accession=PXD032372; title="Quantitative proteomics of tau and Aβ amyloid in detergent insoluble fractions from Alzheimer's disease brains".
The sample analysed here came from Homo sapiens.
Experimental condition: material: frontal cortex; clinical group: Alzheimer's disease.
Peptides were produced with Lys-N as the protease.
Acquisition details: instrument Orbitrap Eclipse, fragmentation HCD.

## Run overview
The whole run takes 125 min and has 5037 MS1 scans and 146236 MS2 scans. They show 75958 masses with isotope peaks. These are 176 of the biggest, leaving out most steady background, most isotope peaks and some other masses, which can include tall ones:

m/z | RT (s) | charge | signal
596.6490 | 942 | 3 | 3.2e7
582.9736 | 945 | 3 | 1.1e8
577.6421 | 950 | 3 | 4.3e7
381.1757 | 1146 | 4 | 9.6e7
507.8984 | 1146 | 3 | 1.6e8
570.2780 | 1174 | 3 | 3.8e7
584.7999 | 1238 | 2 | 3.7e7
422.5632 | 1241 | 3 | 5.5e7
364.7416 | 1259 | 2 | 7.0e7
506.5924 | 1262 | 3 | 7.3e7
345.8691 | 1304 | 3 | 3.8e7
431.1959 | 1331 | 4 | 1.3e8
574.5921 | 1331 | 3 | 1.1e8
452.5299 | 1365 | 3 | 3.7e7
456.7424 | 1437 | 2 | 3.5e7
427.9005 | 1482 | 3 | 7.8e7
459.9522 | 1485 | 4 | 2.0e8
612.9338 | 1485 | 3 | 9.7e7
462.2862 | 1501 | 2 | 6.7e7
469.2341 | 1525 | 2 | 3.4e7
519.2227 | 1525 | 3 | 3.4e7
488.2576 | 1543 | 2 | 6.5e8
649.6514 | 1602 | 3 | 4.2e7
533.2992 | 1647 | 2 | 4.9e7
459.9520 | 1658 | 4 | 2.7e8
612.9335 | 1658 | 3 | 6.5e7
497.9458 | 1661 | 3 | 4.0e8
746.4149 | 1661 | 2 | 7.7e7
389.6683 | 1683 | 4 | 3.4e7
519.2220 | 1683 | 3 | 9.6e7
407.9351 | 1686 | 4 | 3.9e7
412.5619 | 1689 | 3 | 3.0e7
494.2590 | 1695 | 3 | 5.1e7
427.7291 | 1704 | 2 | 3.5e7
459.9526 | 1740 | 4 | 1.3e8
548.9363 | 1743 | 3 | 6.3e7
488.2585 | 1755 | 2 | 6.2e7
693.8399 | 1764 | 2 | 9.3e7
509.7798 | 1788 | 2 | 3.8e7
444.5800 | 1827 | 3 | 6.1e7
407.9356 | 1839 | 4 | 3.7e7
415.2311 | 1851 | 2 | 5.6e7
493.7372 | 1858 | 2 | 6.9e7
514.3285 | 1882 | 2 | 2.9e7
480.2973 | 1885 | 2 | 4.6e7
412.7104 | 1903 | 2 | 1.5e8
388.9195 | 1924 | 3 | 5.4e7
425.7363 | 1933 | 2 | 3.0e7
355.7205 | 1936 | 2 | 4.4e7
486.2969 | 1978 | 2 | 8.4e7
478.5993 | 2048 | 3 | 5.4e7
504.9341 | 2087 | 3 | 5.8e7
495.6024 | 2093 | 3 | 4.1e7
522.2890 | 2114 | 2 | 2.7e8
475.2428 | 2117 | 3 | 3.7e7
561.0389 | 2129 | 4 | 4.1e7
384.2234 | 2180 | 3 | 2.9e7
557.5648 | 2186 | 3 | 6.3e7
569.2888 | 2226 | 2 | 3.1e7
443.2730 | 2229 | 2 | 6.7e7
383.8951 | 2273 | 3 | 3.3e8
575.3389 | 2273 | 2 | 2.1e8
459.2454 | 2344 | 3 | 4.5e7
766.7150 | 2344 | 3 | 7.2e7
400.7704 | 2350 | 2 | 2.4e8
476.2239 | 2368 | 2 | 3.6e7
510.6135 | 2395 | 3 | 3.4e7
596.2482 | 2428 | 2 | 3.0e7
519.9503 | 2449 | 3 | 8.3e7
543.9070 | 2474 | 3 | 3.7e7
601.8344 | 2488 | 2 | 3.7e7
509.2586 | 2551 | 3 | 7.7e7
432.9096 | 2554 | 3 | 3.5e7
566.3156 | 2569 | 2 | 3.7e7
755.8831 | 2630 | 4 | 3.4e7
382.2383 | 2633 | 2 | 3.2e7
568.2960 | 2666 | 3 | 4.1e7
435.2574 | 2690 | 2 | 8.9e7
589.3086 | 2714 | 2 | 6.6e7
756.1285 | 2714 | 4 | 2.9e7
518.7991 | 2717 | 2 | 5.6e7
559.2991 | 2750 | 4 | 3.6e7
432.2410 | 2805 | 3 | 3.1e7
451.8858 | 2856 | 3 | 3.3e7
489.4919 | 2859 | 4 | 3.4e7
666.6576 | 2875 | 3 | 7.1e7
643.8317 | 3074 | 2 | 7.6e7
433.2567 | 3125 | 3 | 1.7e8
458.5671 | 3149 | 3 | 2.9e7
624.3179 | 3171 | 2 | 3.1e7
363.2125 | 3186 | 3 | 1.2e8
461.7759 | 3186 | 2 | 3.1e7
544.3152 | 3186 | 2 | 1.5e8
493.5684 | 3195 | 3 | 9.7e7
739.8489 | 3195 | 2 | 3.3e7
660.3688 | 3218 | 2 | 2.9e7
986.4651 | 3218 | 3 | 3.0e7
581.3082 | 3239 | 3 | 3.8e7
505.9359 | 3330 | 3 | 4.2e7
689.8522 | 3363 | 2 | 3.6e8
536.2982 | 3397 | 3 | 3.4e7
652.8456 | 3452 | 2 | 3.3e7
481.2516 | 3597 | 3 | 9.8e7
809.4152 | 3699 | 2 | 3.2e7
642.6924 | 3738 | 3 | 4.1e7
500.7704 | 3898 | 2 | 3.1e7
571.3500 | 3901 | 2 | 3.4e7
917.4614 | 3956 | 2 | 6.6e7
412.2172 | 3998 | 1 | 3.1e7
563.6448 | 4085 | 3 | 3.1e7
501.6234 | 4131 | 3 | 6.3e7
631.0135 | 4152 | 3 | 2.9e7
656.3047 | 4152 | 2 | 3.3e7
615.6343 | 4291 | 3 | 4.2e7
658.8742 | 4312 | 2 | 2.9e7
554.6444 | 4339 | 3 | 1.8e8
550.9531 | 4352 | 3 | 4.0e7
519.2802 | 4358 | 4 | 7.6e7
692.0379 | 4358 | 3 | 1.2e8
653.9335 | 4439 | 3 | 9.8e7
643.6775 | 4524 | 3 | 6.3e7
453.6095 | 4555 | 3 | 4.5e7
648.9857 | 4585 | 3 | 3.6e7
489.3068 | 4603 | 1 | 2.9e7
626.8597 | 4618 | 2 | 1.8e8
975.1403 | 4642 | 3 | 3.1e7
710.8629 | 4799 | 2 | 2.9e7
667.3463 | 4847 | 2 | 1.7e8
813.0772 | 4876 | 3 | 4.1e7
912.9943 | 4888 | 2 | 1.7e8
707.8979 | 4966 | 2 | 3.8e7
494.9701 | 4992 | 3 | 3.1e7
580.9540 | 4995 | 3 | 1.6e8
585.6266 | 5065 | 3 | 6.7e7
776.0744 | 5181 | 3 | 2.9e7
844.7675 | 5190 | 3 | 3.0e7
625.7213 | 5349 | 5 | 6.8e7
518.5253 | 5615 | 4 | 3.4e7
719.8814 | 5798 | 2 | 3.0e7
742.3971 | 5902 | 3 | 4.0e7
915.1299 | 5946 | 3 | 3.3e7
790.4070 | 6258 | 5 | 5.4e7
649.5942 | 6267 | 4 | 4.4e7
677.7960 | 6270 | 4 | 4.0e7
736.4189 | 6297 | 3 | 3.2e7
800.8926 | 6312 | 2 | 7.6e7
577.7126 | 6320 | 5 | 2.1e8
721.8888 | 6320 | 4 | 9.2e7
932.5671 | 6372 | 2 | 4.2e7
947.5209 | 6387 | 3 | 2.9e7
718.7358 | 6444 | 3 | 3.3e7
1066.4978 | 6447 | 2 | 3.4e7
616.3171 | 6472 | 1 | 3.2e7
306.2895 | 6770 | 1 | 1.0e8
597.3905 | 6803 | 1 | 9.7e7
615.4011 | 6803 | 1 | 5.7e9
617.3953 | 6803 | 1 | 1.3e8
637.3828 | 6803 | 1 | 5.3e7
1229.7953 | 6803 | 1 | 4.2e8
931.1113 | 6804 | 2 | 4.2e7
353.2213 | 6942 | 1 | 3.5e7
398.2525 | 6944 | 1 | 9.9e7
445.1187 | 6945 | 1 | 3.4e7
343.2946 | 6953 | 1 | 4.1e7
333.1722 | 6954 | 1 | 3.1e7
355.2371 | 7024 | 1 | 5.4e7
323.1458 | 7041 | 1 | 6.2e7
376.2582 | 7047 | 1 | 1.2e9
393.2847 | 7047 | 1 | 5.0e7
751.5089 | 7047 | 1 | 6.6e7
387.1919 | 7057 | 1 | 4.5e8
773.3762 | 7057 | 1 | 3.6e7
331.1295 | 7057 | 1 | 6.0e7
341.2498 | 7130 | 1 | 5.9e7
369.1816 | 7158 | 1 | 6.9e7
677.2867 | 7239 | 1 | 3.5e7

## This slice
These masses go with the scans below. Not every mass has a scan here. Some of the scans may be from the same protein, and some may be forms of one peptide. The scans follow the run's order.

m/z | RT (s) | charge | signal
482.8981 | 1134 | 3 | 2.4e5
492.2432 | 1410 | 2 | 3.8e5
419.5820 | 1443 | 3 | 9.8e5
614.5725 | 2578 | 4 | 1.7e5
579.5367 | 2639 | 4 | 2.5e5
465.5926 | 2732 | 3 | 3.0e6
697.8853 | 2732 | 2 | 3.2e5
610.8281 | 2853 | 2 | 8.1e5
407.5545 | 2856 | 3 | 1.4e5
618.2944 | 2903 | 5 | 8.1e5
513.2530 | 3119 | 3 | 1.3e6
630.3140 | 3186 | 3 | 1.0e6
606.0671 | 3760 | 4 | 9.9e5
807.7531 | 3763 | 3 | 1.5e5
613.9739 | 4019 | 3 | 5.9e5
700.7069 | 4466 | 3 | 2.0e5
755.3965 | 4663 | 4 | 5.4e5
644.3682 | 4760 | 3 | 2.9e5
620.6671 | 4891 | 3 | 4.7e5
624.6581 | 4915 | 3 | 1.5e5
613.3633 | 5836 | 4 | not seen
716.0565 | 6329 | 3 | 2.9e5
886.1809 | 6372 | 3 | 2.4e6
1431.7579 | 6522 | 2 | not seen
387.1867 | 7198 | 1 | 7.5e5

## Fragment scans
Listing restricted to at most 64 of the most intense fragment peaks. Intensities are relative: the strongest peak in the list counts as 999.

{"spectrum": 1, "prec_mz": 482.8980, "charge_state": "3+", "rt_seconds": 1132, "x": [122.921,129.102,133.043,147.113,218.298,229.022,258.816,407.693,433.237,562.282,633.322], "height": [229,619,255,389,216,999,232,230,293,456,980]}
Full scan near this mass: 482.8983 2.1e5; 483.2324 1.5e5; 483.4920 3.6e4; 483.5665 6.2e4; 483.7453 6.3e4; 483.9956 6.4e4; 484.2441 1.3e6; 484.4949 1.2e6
Call: KIHMGSC(cam)AENTAK
Estimated confidence: probable, 90%
Source protein: Acetyl-CoA acetyltransferase, mitochondrial (ACAT1, P24752)
Peak assignments:
  147.113 y1
  433.237 y4
  562.282 y5
  633.322 y6
  407.693 b7++
  129.102 y1-H2O
  133.043 immonium C(cam)

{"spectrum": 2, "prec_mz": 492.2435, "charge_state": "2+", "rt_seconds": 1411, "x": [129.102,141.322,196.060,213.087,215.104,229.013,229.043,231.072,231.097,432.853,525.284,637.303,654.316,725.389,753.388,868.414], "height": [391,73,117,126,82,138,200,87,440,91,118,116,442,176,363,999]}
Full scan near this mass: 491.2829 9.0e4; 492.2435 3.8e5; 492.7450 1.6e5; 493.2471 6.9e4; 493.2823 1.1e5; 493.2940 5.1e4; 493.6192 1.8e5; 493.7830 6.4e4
Call: KGQGPGEVDP
Estimated confidence: probable, 90%
Source protein: NADH dehydrogenase [ubiquinone] 1 beta subcomplex subunit 7 (NDUFB7, P17568)
Peak assignments:
  231.097 y2
  654.316 b7
  753.388 b8
  868.414 b9
  213.087 y2-H2O
  725.389 a8
  215.104 internal VD

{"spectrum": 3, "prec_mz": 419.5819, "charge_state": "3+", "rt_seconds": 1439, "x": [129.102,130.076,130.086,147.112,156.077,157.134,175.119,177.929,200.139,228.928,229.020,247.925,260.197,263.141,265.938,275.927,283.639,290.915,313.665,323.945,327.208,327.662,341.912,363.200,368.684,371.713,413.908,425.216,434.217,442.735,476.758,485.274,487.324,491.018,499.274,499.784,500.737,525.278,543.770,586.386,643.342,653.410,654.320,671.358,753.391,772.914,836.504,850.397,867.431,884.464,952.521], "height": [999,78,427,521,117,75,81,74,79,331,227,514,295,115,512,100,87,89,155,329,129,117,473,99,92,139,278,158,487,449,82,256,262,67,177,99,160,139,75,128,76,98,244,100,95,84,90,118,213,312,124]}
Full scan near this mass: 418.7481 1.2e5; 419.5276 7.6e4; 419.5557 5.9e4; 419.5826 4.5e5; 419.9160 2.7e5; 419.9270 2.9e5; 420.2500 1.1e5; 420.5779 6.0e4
Call: KREQEVNILK
Estimated confidence: secure, 99%
Source protein: Myosin-9 (MYH9, P35579)
Peak assignments:
  147.112 y1
  260.197 y2
  487.324 y4
  586.386 y5
  671.358 b5
  884.464 b7
  442.735 b7++
  499.274 b8++
  129.102 y1-H2O
  130.086 y1-NH3
  525.278 b4-NH3
  263.141 b4-NH3++
  654.320 b5-NH3
  327.662 b5-NH3++
  753.391 b6-NH3
  867.431 b7-NH3
  434.217 b7-NH3++
  413.908 precursor-NH3+++

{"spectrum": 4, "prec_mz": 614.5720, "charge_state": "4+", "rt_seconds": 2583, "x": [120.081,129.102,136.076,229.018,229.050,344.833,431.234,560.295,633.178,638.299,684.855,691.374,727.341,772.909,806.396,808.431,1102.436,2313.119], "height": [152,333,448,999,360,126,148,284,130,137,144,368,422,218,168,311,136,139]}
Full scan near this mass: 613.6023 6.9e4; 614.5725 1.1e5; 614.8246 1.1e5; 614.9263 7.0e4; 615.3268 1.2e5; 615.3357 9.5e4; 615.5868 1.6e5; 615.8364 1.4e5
Call: KKLNIARNEQDAYAINSYTRS
Estimated confidence: probable, 90%
Source protein: Acetyl-CoA acetyltransferase, mitochondrial (ACAT1, P24752)
Peak assignments:
  727.341 y6
  129.102 b2++
  691.374 b12++
  772.909 b13++
  808.431 b14++
  136.076 immonium Y

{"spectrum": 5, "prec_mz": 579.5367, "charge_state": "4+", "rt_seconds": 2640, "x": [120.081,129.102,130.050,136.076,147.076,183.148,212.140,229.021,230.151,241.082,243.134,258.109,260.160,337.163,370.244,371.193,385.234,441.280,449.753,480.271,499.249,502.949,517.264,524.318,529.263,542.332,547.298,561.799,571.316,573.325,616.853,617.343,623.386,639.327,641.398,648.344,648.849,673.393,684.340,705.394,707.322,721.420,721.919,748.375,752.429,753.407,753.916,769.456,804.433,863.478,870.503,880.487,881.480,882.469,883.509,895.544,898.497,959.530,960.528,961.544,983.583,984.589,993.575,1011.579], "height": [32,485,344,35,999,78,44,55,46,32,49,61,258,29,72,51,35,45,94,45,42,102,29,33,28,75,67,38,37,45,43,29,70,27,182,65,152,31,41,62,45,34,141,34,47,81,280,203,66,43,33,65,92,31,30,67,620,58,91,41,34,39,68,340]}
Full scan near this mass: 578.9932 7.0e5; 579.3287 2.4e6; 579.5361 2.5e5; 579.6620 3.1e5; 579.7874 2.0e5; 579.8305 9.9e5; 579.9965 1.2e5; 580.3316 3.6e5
Call: KTLEEEAKTHEAQIQEM(ox)RQ
Estimated confidence: probable, 90%
Source protein: Myosin-9 (MYH9, P35579)
Peak assignments:
  147.076 y1
  707.322 y5
  529.263 y13+++
  230.151 b2
  684.340 b12++
  748.375 b13++
  499.249 b13+++
  130.050 y1-NH3
  212.140 b2-H2O
  371.193 internal IQE

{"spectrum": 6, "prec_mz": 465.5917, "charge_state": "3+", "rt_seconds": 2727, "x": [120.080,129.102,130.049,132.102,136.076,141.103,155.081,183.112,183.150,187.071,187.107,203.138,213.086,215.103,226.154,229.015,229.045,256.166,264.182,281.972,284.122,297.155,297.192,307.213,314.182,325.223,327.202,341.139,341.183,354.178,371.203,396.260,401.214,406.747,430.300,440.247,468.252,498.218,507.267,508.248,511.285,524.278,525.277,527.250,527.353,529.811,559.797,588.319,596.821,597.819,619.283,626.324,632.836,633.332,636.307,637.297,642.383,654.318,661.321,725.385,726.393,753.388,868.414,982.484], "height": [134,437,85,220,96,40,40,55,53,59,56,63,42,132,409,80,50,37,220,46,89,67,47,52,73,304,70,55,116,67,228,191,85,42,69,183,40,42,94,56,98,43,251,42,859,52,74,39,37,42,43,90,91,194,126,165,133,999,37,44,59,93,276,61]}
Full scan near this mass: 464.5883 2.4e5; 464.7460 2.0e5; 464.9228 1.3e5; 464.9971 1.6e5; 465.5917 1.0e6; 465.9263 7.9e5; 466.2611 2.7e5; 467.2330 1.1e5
Compared with scan 2, the neutral mass is about 411.28 Da heavier. Recurring here: that scan's b7, b8 and b9. Shifted by that mass: scan 2's y2 to 642.383 (y6 here).
Call: KGQGPGEVDPKVAL
Estimated confidence: secure, 99%
Source protein: NADH dehydrogenase [ubiquinone] 1 beta subcomplex subunit 7 (NDUFB7, P17568)
Peak assignments:
  132.102 y1
  203.138 y2
  430.300 y4
  527.353 y5
  264.182 y5++
  642.383 y6
  314.182 b3
  371.203 b4
  468.252 b5
  525.277 b6
  654.318 b7
  753.388 b8
  868.414 b9
  596.821 b12++
  297.155 b3-NH3
  354.178 b4-NH3
  507.267 b6-H2O
  508.248 b6-NH3
  636.307 b7-H2O
  637.297 b7-NH3
  626.324 a7
  155.081 internal GP
  187.071 internal GE
  187.107 internal VD-CO
  213.086 internal DP
  215.103 internal VD
  226.154 internal PK
  284.122 internal PGE
  325.223 internal PKV
  341.183 internal DPK
  396.260 internal PKVA
  440.247 internal VDPK
  498.218 internal PGEVD

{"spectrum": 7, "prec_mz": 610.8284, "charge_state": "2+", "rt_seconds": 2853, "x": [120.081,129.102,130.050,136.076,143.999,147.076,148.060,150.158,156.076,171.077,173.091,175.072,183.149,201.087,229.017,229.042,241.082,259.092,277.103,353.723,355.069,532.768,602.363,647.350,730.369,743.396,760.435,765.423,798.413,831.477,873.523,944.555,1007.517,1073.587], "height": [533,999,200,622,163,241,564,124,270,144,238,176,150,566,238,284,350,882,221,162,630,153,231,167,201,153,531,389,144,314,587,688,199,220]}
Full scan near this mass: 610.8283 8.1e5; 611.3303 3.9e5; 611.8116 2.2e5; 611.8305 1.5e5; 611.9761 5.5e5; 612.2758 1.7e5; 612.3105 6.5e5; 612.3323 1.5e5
Call: KKFDQLLAEE
Estimated confidence: secure, 99%
Source protein: Myosin-9 (MYH9, P35579) (or a close relative)
Peak assignments:
  148.060 y1
  277.103 y2
  647.350 b5
  760.435 b6
  873.523 b7
  944.555 b8
  1073.587 b9
  130.050 y1-H2O
  259.092 y2-H2O
  173.091 internal AE-CO
  201.087 internal AE
  120.081 immonium F

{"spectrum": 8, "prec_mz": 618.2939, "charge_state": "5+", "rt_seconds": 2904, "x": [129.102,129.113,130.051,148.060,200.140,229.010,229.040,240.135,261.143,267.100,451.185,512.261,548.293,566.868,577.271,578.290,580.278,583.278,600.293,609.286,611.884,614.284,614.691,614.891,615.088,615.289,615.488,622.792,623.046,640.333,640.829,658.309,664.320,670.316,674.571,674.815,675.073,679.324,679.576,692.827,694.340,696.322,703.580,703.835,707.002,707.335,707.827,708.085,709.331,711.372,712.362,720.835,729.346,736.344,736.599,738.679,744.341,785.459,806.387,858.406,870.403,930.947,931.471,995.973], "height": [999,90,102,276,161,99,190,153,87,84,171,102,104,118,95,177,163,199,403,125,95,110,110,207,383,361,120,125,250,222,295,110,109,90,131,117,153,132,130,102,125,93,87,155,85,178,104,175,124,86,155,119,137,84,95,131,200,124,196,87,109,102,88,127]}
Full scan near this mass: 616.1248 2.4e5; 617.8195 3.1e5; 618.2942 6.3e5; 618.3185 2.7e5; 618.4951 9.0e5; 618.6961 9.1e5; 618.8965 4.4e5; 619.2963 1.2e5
Call: KQVEDEKNSFREQLEEEEEAKHNLE
Estimated confidence: probable, 90%
Source protein: Myosin-9 (MYH9, P35579)
Peak assignments:
  148.060 y1
  261.143 y2
  640.333 y5
  711.372 y6
  614.284 y10++
  744.341 y18+++
  600.293 b5
  729.346 b6
  930.947 b15++
  707.002 b17+++
  130.051 y1-H2O
  694.340 y6-NH3
  240.135 b2-NH3
  583.278 b5-NH3
  614.691 precursor-H2O^5
  614.891 precursor-NH3^5
  129.113 immonium R
  615.088 precursor-NH3^5 isotope
  615.289 precursor-NH3^5 2nd isotope
  615.488 precursor-NH3^5 3rd isotope
  707.335 b17+++ isotope

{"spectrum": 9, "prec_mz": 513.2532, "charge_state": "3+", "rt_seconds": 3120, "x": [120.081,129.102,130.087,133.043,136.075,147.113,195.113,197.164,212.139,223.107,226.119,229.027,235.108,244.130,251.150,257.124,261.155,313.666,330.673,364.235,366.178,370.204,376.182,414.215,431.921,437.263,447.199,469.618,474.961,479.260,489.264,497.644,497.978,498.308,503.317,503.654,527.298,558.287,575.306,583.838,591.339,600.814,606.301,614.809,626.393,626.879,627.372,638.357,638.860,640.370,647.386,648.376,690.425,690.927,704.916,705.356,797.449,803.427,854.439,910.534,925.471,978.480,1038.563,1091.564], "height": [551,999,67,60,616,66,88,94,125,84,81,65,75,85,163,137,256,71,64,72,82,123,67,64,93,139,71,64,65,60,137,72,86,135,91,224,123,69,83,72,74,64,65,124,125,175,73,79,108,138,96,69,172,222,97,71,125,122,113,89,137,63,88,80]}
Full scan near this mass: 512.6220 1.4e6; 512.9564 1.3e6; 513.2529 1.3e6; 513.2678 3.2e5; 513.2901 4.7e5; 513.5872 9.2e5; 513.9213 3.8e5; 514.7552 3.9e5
Call: KDKADFC(cam)IIHYAG
Estimated confidence: secure, 99%
Source protein: Myosin-9 (MYH9, P35579) (or a close relative)
Peak assignments:
  447.199 y4
  244.130 b2
  558.287 b5
  705.356 b6
  978.480 b8
  1091.564 b9
  614.809 b10++
  226.119 b2-H2O
  606.301 b10-NH3++
  364.235 internal IIH
  414.215 internal IHY
  527.298 internal IIHY
  120.081 immonium F
  133.043 immonium C(cam)
  136.075 immonium Y
Probably mixed in: KLGAQLADLHLDNK [z=3] - y1 147.113, y2 261.155, y3 376.182, y4 489.264, b5 498.308, b8 797.449, y7 854.439, b9 910.534, y8 925.471, y9 1038.563

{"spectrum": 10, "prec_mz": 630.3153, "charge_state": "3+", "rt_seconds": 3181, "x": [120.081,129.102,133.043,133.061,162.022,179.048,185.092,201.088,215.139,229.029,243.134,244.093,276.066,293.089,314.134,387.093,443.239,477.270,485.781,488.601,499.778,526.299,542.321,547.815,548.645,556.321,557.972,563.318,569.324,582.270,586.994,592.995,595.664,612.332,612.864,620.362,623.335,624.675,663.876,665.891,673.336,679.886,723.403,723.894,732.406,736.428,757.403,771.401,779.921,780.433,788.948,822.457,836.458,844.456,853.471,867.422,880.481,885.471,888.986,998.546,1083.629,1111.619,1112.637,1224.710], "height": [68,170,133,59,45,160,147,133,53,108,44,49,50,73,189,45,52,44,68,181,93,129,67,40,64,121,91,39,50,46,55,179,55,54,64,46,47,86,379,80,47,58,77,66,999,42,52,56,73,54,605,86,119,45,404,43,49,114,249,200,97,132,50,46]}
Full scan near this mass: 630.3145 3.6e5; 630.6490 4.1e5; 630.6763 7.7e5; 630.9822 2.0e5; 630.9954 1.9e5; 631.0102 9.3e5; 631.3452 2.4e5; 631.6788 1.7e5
Call: KKLEEEQIILEDQNC(cam)
Estimated confidence: secure, 99%
Source protein: Myosin-9 (MYH9, P35579)
Peak assignments:
  179.048 y1
  293.089 y2
  129.102 b2++
  757.403 b6
  885.471 b7
  443.239 b7++
  998.546 b8
  499.778 b8++
  1111.619 b9
  556.321 b9++
  1224.710 b10
  612.864 b10++
  276.066 y2-NH3
  547.815 b9-NH3++
  133.043 immonium C(cam)

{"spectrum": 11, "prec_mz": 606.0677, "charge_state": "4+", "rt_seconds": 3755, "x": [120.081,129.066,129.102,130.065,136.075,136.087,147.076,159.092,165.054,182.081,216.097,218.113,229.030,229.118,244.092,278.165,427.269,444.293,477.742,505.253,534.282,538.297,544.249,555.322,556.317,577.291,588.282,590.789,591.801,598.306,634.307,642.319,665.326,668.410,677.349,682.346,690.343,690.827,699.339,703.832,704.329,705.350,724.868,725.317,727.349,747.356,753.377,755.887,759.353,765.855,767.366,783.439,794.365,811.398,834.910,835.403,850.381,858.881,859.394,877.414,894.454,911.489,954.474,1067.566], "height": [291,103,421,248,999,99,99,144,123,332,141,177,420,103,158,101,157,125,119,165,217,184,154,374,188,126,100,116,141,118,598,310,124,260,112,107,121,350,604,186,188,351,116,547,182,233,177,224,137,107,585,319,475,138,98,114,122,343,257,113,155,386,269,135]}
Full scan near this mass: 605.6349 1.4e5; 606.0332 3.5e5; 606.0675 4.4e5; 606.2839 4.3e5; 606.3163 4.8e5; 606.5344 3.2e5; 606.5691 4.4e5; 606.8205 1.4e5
Call: KANLQIDQINTDLNLERSHAQ
Estimated confidence: secure, 99%
Source protein: Myosin-9 (MYH9, P35579)
Peak assignments:
  147.076 y1
  218.113 y2
  598.306 y5
  727.349 y6
  954.474 y8
  477.742 y8++
  1067.566 y9
  534.282 y9++
  591.801 y10++
  642.319 y11++
  699.339 y12++
  755.887 y13++
  877.414 y15++
  427.269 b4
  555.322 b5
  278.165 b5++
  668.410 b6
  783.439 b7
  911.489 b8
  129.066 y1-H2O
  690.343 y12-H2O++
  690.827 y12-NH3++
  811.398 y14-NH3++
  538.297 b5-NH3
  894.454 b8-NH3

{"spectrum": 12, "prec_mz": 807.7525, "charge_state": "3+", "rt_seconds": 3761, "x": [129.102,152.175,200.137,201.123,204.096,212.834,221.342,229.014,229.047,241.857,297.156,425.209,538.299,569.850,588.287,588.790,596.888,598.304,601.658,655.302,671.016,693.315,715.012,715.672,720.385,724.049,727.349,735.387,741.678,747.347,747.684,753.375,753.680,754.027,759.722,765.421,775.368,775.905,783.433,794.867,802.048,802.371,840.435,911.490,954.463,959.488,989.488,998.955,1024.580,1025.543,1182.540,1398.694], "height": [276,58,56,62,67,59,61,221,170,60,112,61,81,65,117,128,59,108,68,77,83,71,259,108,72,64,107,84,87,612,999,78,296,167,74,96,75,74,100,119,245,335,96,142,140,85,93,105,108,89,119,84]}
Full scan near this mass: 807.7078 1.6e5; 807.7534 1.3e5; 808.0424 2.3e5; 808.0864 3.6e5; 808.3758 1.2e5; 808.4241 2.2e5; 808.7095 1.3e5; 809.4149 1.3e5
Same neutral mass as scan 11, at another charge and at about the same time. Shared peaks include that scan's b7, b8, y5, y6 and y8.
Call: KANLQIDQINTDLNLERSHAQ
Estimated confidence: probable, 90%
Source protein: Myosin-9 (MYH9, P35579)
Peak assignments:
  598.304 y5
  727.349 y6
  840.435 y7
  954.463 y8
  200.137 b2
  783.433 b7
  911.490 b8
  1024.580 b9
  989.488 y17-NH3++
  297.156 b3-NH3
  538.299 b5-NH3
  765.421 b7-H2O
  1025.543 b18-NH3++

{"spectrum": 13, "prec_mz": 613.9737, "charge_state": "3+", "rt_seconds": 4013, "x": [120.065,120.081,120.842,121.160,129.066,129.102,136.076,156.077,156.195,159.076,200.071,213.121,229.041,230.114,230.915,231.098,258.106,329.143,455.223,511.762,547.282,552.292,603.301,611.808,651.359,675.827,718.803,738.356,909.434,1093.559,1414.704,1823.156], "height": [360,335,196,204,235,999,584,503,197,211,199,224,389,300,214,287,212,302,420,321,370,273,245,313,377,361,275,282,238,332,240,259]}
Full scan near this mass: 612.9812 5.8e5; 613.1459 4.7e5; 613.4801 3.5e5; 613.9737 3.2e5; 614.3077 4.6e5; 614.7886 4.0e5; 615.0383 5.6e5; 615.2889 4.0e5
Call: KHSQAVEELAEQLEQT
Estimated confidence: secure, 99%
Source protein: Myosin-9 (MYH9, P35579)
Peak assignments:
  120.065 y1
  552.292 b5
  651.359 b6
  909.434 b8
  455.223 b8++
  511.762 b9++
  1093.559 b10
  547.282 b10++
  611.808 b11++
  675.827 b12++
  230.114 y2-H2O
  231.098 y2-NH3
  603.301 b11-NH3++
  258.106 internal EQ
  329.143 internal AEQ

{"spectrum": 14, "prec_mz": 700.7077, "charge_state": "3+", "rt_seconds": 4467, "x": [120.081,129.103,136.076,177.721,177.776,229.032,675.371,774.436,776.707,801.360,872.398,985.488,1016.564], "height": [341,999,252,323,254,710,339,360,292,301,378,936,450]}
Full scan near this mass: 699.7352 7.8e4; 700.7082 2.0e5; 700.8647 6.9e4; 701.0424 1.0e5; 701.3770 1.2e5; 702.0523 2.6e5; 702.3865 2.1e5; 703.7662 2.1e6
Call: KEEVGEEAIVELVEN(deam)GKKV
Estimated confidence: favoured, 70%
Source protein: Myosin-9 (MYH9, P35579), if the peptide is right
Peak assignments:
  675.371 y6
  774.436 y7
  1016.564 y9
  801.360 b7
  872.398 b8
  985.488 b9

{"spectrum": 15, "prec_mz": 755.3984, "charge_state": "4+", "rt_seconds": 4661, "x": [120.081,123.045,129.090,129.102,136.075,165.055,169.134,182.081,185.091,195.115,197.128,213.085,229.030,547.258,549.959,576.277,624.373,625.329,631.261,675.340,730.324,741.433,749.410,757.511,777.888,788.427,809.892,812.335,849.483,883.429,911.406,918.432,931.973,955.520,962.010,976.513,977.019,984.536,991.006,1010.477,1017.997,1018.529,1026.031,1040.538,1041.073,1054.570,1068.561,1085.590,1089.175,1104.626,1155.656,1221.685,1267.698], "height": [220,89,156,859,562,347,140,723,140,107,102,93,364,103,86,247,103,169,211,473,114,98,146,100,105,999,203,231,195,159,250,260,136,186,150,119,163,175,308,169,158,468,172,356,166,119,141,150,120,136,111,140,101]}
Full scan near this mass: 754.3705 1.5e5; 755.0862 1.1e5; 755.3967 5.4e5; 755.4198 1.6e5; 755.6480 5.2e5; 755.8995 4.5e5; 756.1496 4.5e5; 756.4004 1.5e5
Call: KFGNEVIPVTVTVKGQPDVVVKEDEEY
Estimated confidence: probable, 90%
Source protein: Acetyl-CoA acetyltransferase, mitochondrial (ACAT1, P24752)
Peak assignments:
  182.081 y1
  812.335 y6
  911.406 y7
  1010.477 y8
  1017.997 y18++
  576.277 b5
  675.340 b6
  788.427 b7
  984.536 b9
  1085.590 b10
  849.483 b16++
  955.520 b18++
  1068.561 b10-NH3
  1267.698 b12-H2O
  169.134 internal PV-CO
  185.091 internal PD-CO
  197.128 internal PV
  213.085 internal PD
  120.081 immonium F
  136.075 immonium Y

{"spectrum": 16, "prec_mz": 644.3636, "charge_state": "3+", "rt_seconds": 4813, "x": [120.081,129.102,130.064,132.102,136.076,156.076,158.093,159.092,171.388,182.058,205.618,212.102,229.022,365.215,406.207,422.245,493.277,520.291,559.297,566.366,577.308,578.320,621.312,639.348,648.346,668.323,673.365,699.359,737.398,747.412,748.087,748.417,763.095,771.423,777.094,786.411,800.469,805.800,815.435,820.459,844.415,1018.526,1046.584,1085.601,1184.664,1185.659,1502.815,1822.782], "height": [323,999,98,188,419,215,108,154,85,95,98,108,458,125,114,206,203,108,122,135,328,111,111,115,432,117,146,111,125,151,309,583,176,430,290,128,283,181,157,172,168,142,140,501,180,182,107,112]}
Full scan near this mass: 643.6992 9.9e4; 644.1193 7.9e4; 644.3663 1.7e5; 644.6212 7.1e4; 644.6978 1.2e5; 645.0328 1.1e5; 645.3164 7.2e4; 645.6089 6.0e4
Call: not identified

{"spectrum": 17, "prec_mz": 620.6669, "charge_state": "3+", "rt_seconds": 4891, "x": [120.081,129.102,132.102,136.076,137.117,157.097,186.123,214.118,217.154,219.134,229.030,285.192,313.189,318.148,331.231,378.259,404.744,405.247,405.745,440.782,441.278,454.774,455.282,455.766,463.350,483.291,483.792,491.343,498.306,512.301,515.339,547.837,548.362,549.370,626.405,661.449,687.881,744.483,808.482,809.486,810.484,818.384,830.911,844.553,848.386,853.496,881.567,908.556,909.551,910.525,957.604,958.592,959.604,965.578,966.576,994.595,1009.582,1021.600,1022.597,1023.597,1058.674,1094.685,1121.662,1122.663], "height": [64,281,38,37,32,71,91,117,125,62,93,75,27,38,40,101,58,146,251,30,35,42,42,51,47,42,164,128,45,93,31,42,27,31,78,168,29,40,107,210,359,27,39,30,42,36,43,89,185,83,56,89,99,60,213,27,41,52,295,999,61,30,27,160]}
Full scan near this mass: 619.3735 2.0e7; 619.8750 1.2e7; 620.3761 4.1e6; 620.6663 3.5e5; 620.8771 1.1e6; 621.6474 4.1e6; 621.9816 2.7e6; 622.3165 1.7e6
Call: KLVWVPSDKSGFEPASL
Estimated confidence: probable, 90%
Source protein: Myosin-9 (MYH9, P35579)
Peak assignments:
  132.102 y1
  219.134 y2
  626.405 b5
  810.484 b7
  405.745 b7++
  120.081 immonium F

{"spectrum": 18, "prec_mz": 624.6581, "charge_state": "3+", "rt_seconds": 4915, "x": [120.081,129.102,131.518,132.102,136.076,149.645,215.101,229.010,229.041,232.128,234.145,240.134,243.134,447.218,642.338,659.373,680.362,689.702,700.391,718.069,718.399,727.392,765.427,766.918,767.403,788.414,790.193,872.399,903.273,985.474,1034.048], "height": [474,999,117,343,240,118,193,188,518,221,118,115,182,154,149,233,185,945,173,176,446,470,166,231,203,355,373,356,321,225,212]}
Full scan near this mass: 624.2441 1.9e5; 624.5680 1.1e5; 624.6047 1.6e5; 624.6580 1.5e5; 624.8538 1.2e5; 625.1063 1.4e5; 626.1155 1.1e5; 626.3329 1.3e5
Call: KEEVGEEAIVELVENGK
Estimated confidence: probable, 90%
Source protein: Myosin-9 (MYH9, P35579)
Peak assignments:
  447.218 y4
  659.373 y6
  788.414 y7
  872.399 b8
  985.474 b9
  129.102 y1-H2O
  642.338 y6-NH3
  240.134 b2-H2O

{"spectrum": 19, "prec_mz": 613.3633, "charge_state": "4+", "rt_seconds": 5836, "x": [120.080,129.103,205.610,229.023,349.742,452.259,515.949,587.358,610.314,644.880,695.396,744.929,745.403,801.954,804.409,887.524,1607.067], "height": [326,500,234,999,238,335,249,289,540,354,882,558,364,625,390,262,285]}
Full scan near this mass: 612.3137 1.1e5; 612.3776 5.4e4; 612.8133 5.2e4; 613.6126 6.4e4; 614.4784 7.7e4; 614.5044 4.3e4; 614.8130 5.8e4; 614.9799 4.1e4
Call: KVSHLLGINVTDFTRGILTPRI
Estimated confidence: probable, 90%
Source protein: Myosin-9 (MYH9, P35579)
Peak assignments:
  587.358 y10++
  644.880 y11++
  695.396 y12++
  744.929 y13++
  801.954 y14++
  452.259 b4
  120.080 immonium F

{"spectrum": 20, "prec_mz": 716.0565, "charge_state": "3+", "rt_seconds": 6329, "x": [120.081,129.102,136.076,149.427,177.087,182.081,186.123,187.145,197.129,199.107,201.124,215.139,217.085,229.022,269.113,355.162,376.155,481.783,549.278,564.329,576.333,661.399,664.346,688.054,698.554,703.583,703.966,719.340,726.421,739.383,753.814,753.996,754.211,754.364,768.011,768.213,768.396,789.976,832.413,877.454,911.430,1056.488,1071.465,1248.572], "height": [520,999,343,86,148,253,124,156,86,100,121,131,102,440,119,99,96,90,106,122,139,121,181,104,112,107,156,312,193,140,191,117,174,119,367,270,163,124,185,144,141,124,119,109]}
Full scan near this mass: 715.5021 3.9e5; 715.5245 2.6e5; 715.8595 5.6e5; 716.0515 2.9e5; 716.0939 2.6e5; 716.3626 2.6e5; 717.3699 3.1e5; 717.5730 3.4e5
Call: unidentified

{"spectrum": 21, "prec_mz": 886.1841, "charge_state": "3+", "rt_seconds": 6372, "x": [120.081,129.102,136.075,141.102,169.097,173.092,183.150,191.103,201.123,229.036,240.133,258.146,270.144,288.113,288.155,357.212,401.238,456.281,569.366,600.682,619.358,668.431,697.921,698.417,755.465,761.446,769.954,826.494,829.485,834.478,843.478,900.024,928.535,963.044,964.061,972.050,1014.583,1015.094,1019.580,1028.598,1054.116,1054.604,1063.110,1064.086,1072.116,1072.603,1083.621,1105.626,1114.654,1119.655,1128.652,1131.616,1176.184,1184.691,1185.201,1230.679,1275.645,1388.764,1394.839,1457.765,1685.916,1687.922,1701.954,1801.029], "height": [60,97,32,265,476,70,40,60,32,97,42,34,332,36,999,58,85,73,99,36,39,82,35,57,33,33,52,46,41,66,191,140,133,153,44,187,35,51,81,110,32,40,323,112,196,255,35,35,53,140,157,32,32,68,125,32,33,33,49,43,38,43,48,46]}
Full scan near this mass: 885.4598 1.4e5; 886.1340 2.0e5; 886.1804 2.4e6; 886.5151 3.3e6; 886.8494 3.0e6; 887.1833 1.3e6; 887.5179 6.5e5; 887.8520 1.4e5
Call: KEVVIVSATRTPIGSFLGSLSLLPAT
Estimated confidence: secure, 99%
Source protein: Acetyl-CoA acetyltransferase, mitochondrial (ACAT1, P24752)
Peak assignments:
  191.103 y2
  288.155 y3
  401.238 y4
  258.146 b2
  357.212 b3
  456.281 b4
  569.366 b5
  668.431 b6
  755.465 b7
  826.494 b8
  1184.691 b11
  1394.839 b13
  697.921 b13++
  769.954 b15++
  843.478 b16++
  900.024 b17++
  928.535 b18++
  972.050 b19++
  1028.598 b20++
  1072.116 b21++
  1128.652 b22++
  1185.201 b23++
  173.092 y2-H2O
  270.144 y3-H2O
  240.133 b2-H2O
  761.446 b15-NH3++
  834.478 b16-H2O++
  963.044 b19-H2O++
  1019.580 b20-H2O++
  1063.110 b21-H2O++
  1119.655 b22-H2O++
  1176.184 b23-H2O++
  141.102 internal PA-CO
  169.097 internal PA
  201.123 internal SL
  120.081 immonium F
  698.417 b13++ isotope

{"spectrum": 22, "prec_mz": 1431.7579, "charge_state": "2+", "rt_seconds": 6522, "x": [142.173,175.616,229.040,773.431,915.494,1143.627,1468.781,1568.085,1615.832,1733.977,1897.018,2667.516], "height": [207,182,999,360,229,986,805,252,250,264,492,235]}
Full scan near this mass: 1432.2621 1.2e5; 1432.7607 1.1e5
Call: RIVAFADAAVEPIDFPIAPVYAASM(ox)VL
Estimated confidence: uncertain, 60%
Source protein: Acetyl-CoA acetyltransferase, mitochondrial (ACAT1, P24752), if the peptide is right
Peak assignments:
  773.431 b7
  915.494 b9
  1143.627 b11
  1468.781 b14
  1615.832 b15
  1897.018 b18

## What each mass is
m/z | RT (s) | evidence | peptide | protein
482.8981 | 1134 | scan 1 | KIHMGSC(cam)AENTAK | ACAT1
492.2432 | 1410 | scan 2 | KGQGPGEVDP | NDUFB7
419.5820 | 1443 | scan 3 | KREQEVNILK | MYH9
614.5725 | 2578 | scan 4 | KKLNIARNEQDAYAINSYTRS | ACAT1
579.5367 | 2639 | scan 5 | KTLEEEAKTHEAQIQEM(ox)RQ | MYH9
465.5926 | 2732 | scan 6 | KGQGPGEVDPKVAL | NDUFB7
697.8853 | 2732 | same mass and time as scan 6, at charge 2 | KGQGPGEVDPKVAL | NDUFB7
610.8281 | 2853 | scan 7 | KKFDQLLAEE | MYH9 (or a close relative)
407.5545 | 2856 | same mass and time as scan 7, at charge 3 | KKFDQLLAEE | MYH9 (or a close relative)
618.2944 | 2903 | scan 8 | KQVEDEKNSFREQLEEEEEAKHNLE | MYH9
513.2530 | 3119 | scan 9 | KDKADFC(cam)IIHYAG | MYH9 (or a close relative)
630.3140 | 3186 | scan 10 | KKLEEEQIILEDQNC(cam) | MYH9
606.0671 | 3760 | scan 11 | KANLQIDQINTDLNLERSHAQ | MYH9
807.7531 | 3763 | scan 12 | KANLQIDQINTDLNLERSHAQ | MYH9
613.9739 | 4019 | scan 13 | KHSQAVEELAEQLEQT | MYH9
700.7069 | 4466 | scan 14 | KEEVGEEAIVELVEN(deam)GKKV (uncertain) | MYH9, if the peptide is right
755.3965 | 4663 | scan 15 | KFGNEVIPVTVTVKGQPDVVVKEDEEY | ACAT1
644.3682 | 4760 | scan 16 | unassigned | -
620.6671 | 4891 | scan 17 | KLVWVPSDKSGFEPASL | MYH9
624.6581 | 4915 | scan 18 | KEEVGEEAIVELVENGK | MYH9
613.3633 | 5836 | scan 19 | KVSHLLGINVTDFTRGILTPRI | MYH9
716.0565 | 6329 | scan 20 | unassigned | -
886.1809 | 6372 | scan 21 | KEVVIVSATRTPIGSFLGSLSLLPAT | ACAT1
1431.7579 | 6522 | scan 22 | RIVAFADAAVEPIDFPIAPVYAASM(ox)VL (uncertain) | ACAT1, if the peptide is right
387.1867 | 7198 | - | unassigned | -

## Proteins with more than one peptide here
- Scans 1, 4, 15 and 21: 4 peptides of Acetyl-CoA acetyltransferase, mitochondrial (ACAT1, P24752). These scans cover residues 40-65, 190-222 and 230-256 of its 427 residues. Scan 22 may belong here too.
- Scans 2 and 6: 2 peptides of NADH dehydrogenase [ubiquinone] 1 beta subcomplex subunit 7 (NDUFB7, P17568). These scans cover residues 124-137 of its 137 residues.
- Scans 3, 5, 7, 8, 9, 10, 11, 12, 13, 17, 18 and 19: 11 peptides of Myosin-9 (MYH9, P35579). These scans cover residues 30-63, 373-394, 563-575, 974-988, 1164-1208, 1332-1356, 1444-1453 and 1754-1774 of its 1960 residues. 2 of the peptides could also come from a close relative. Scan 14 may belong here too.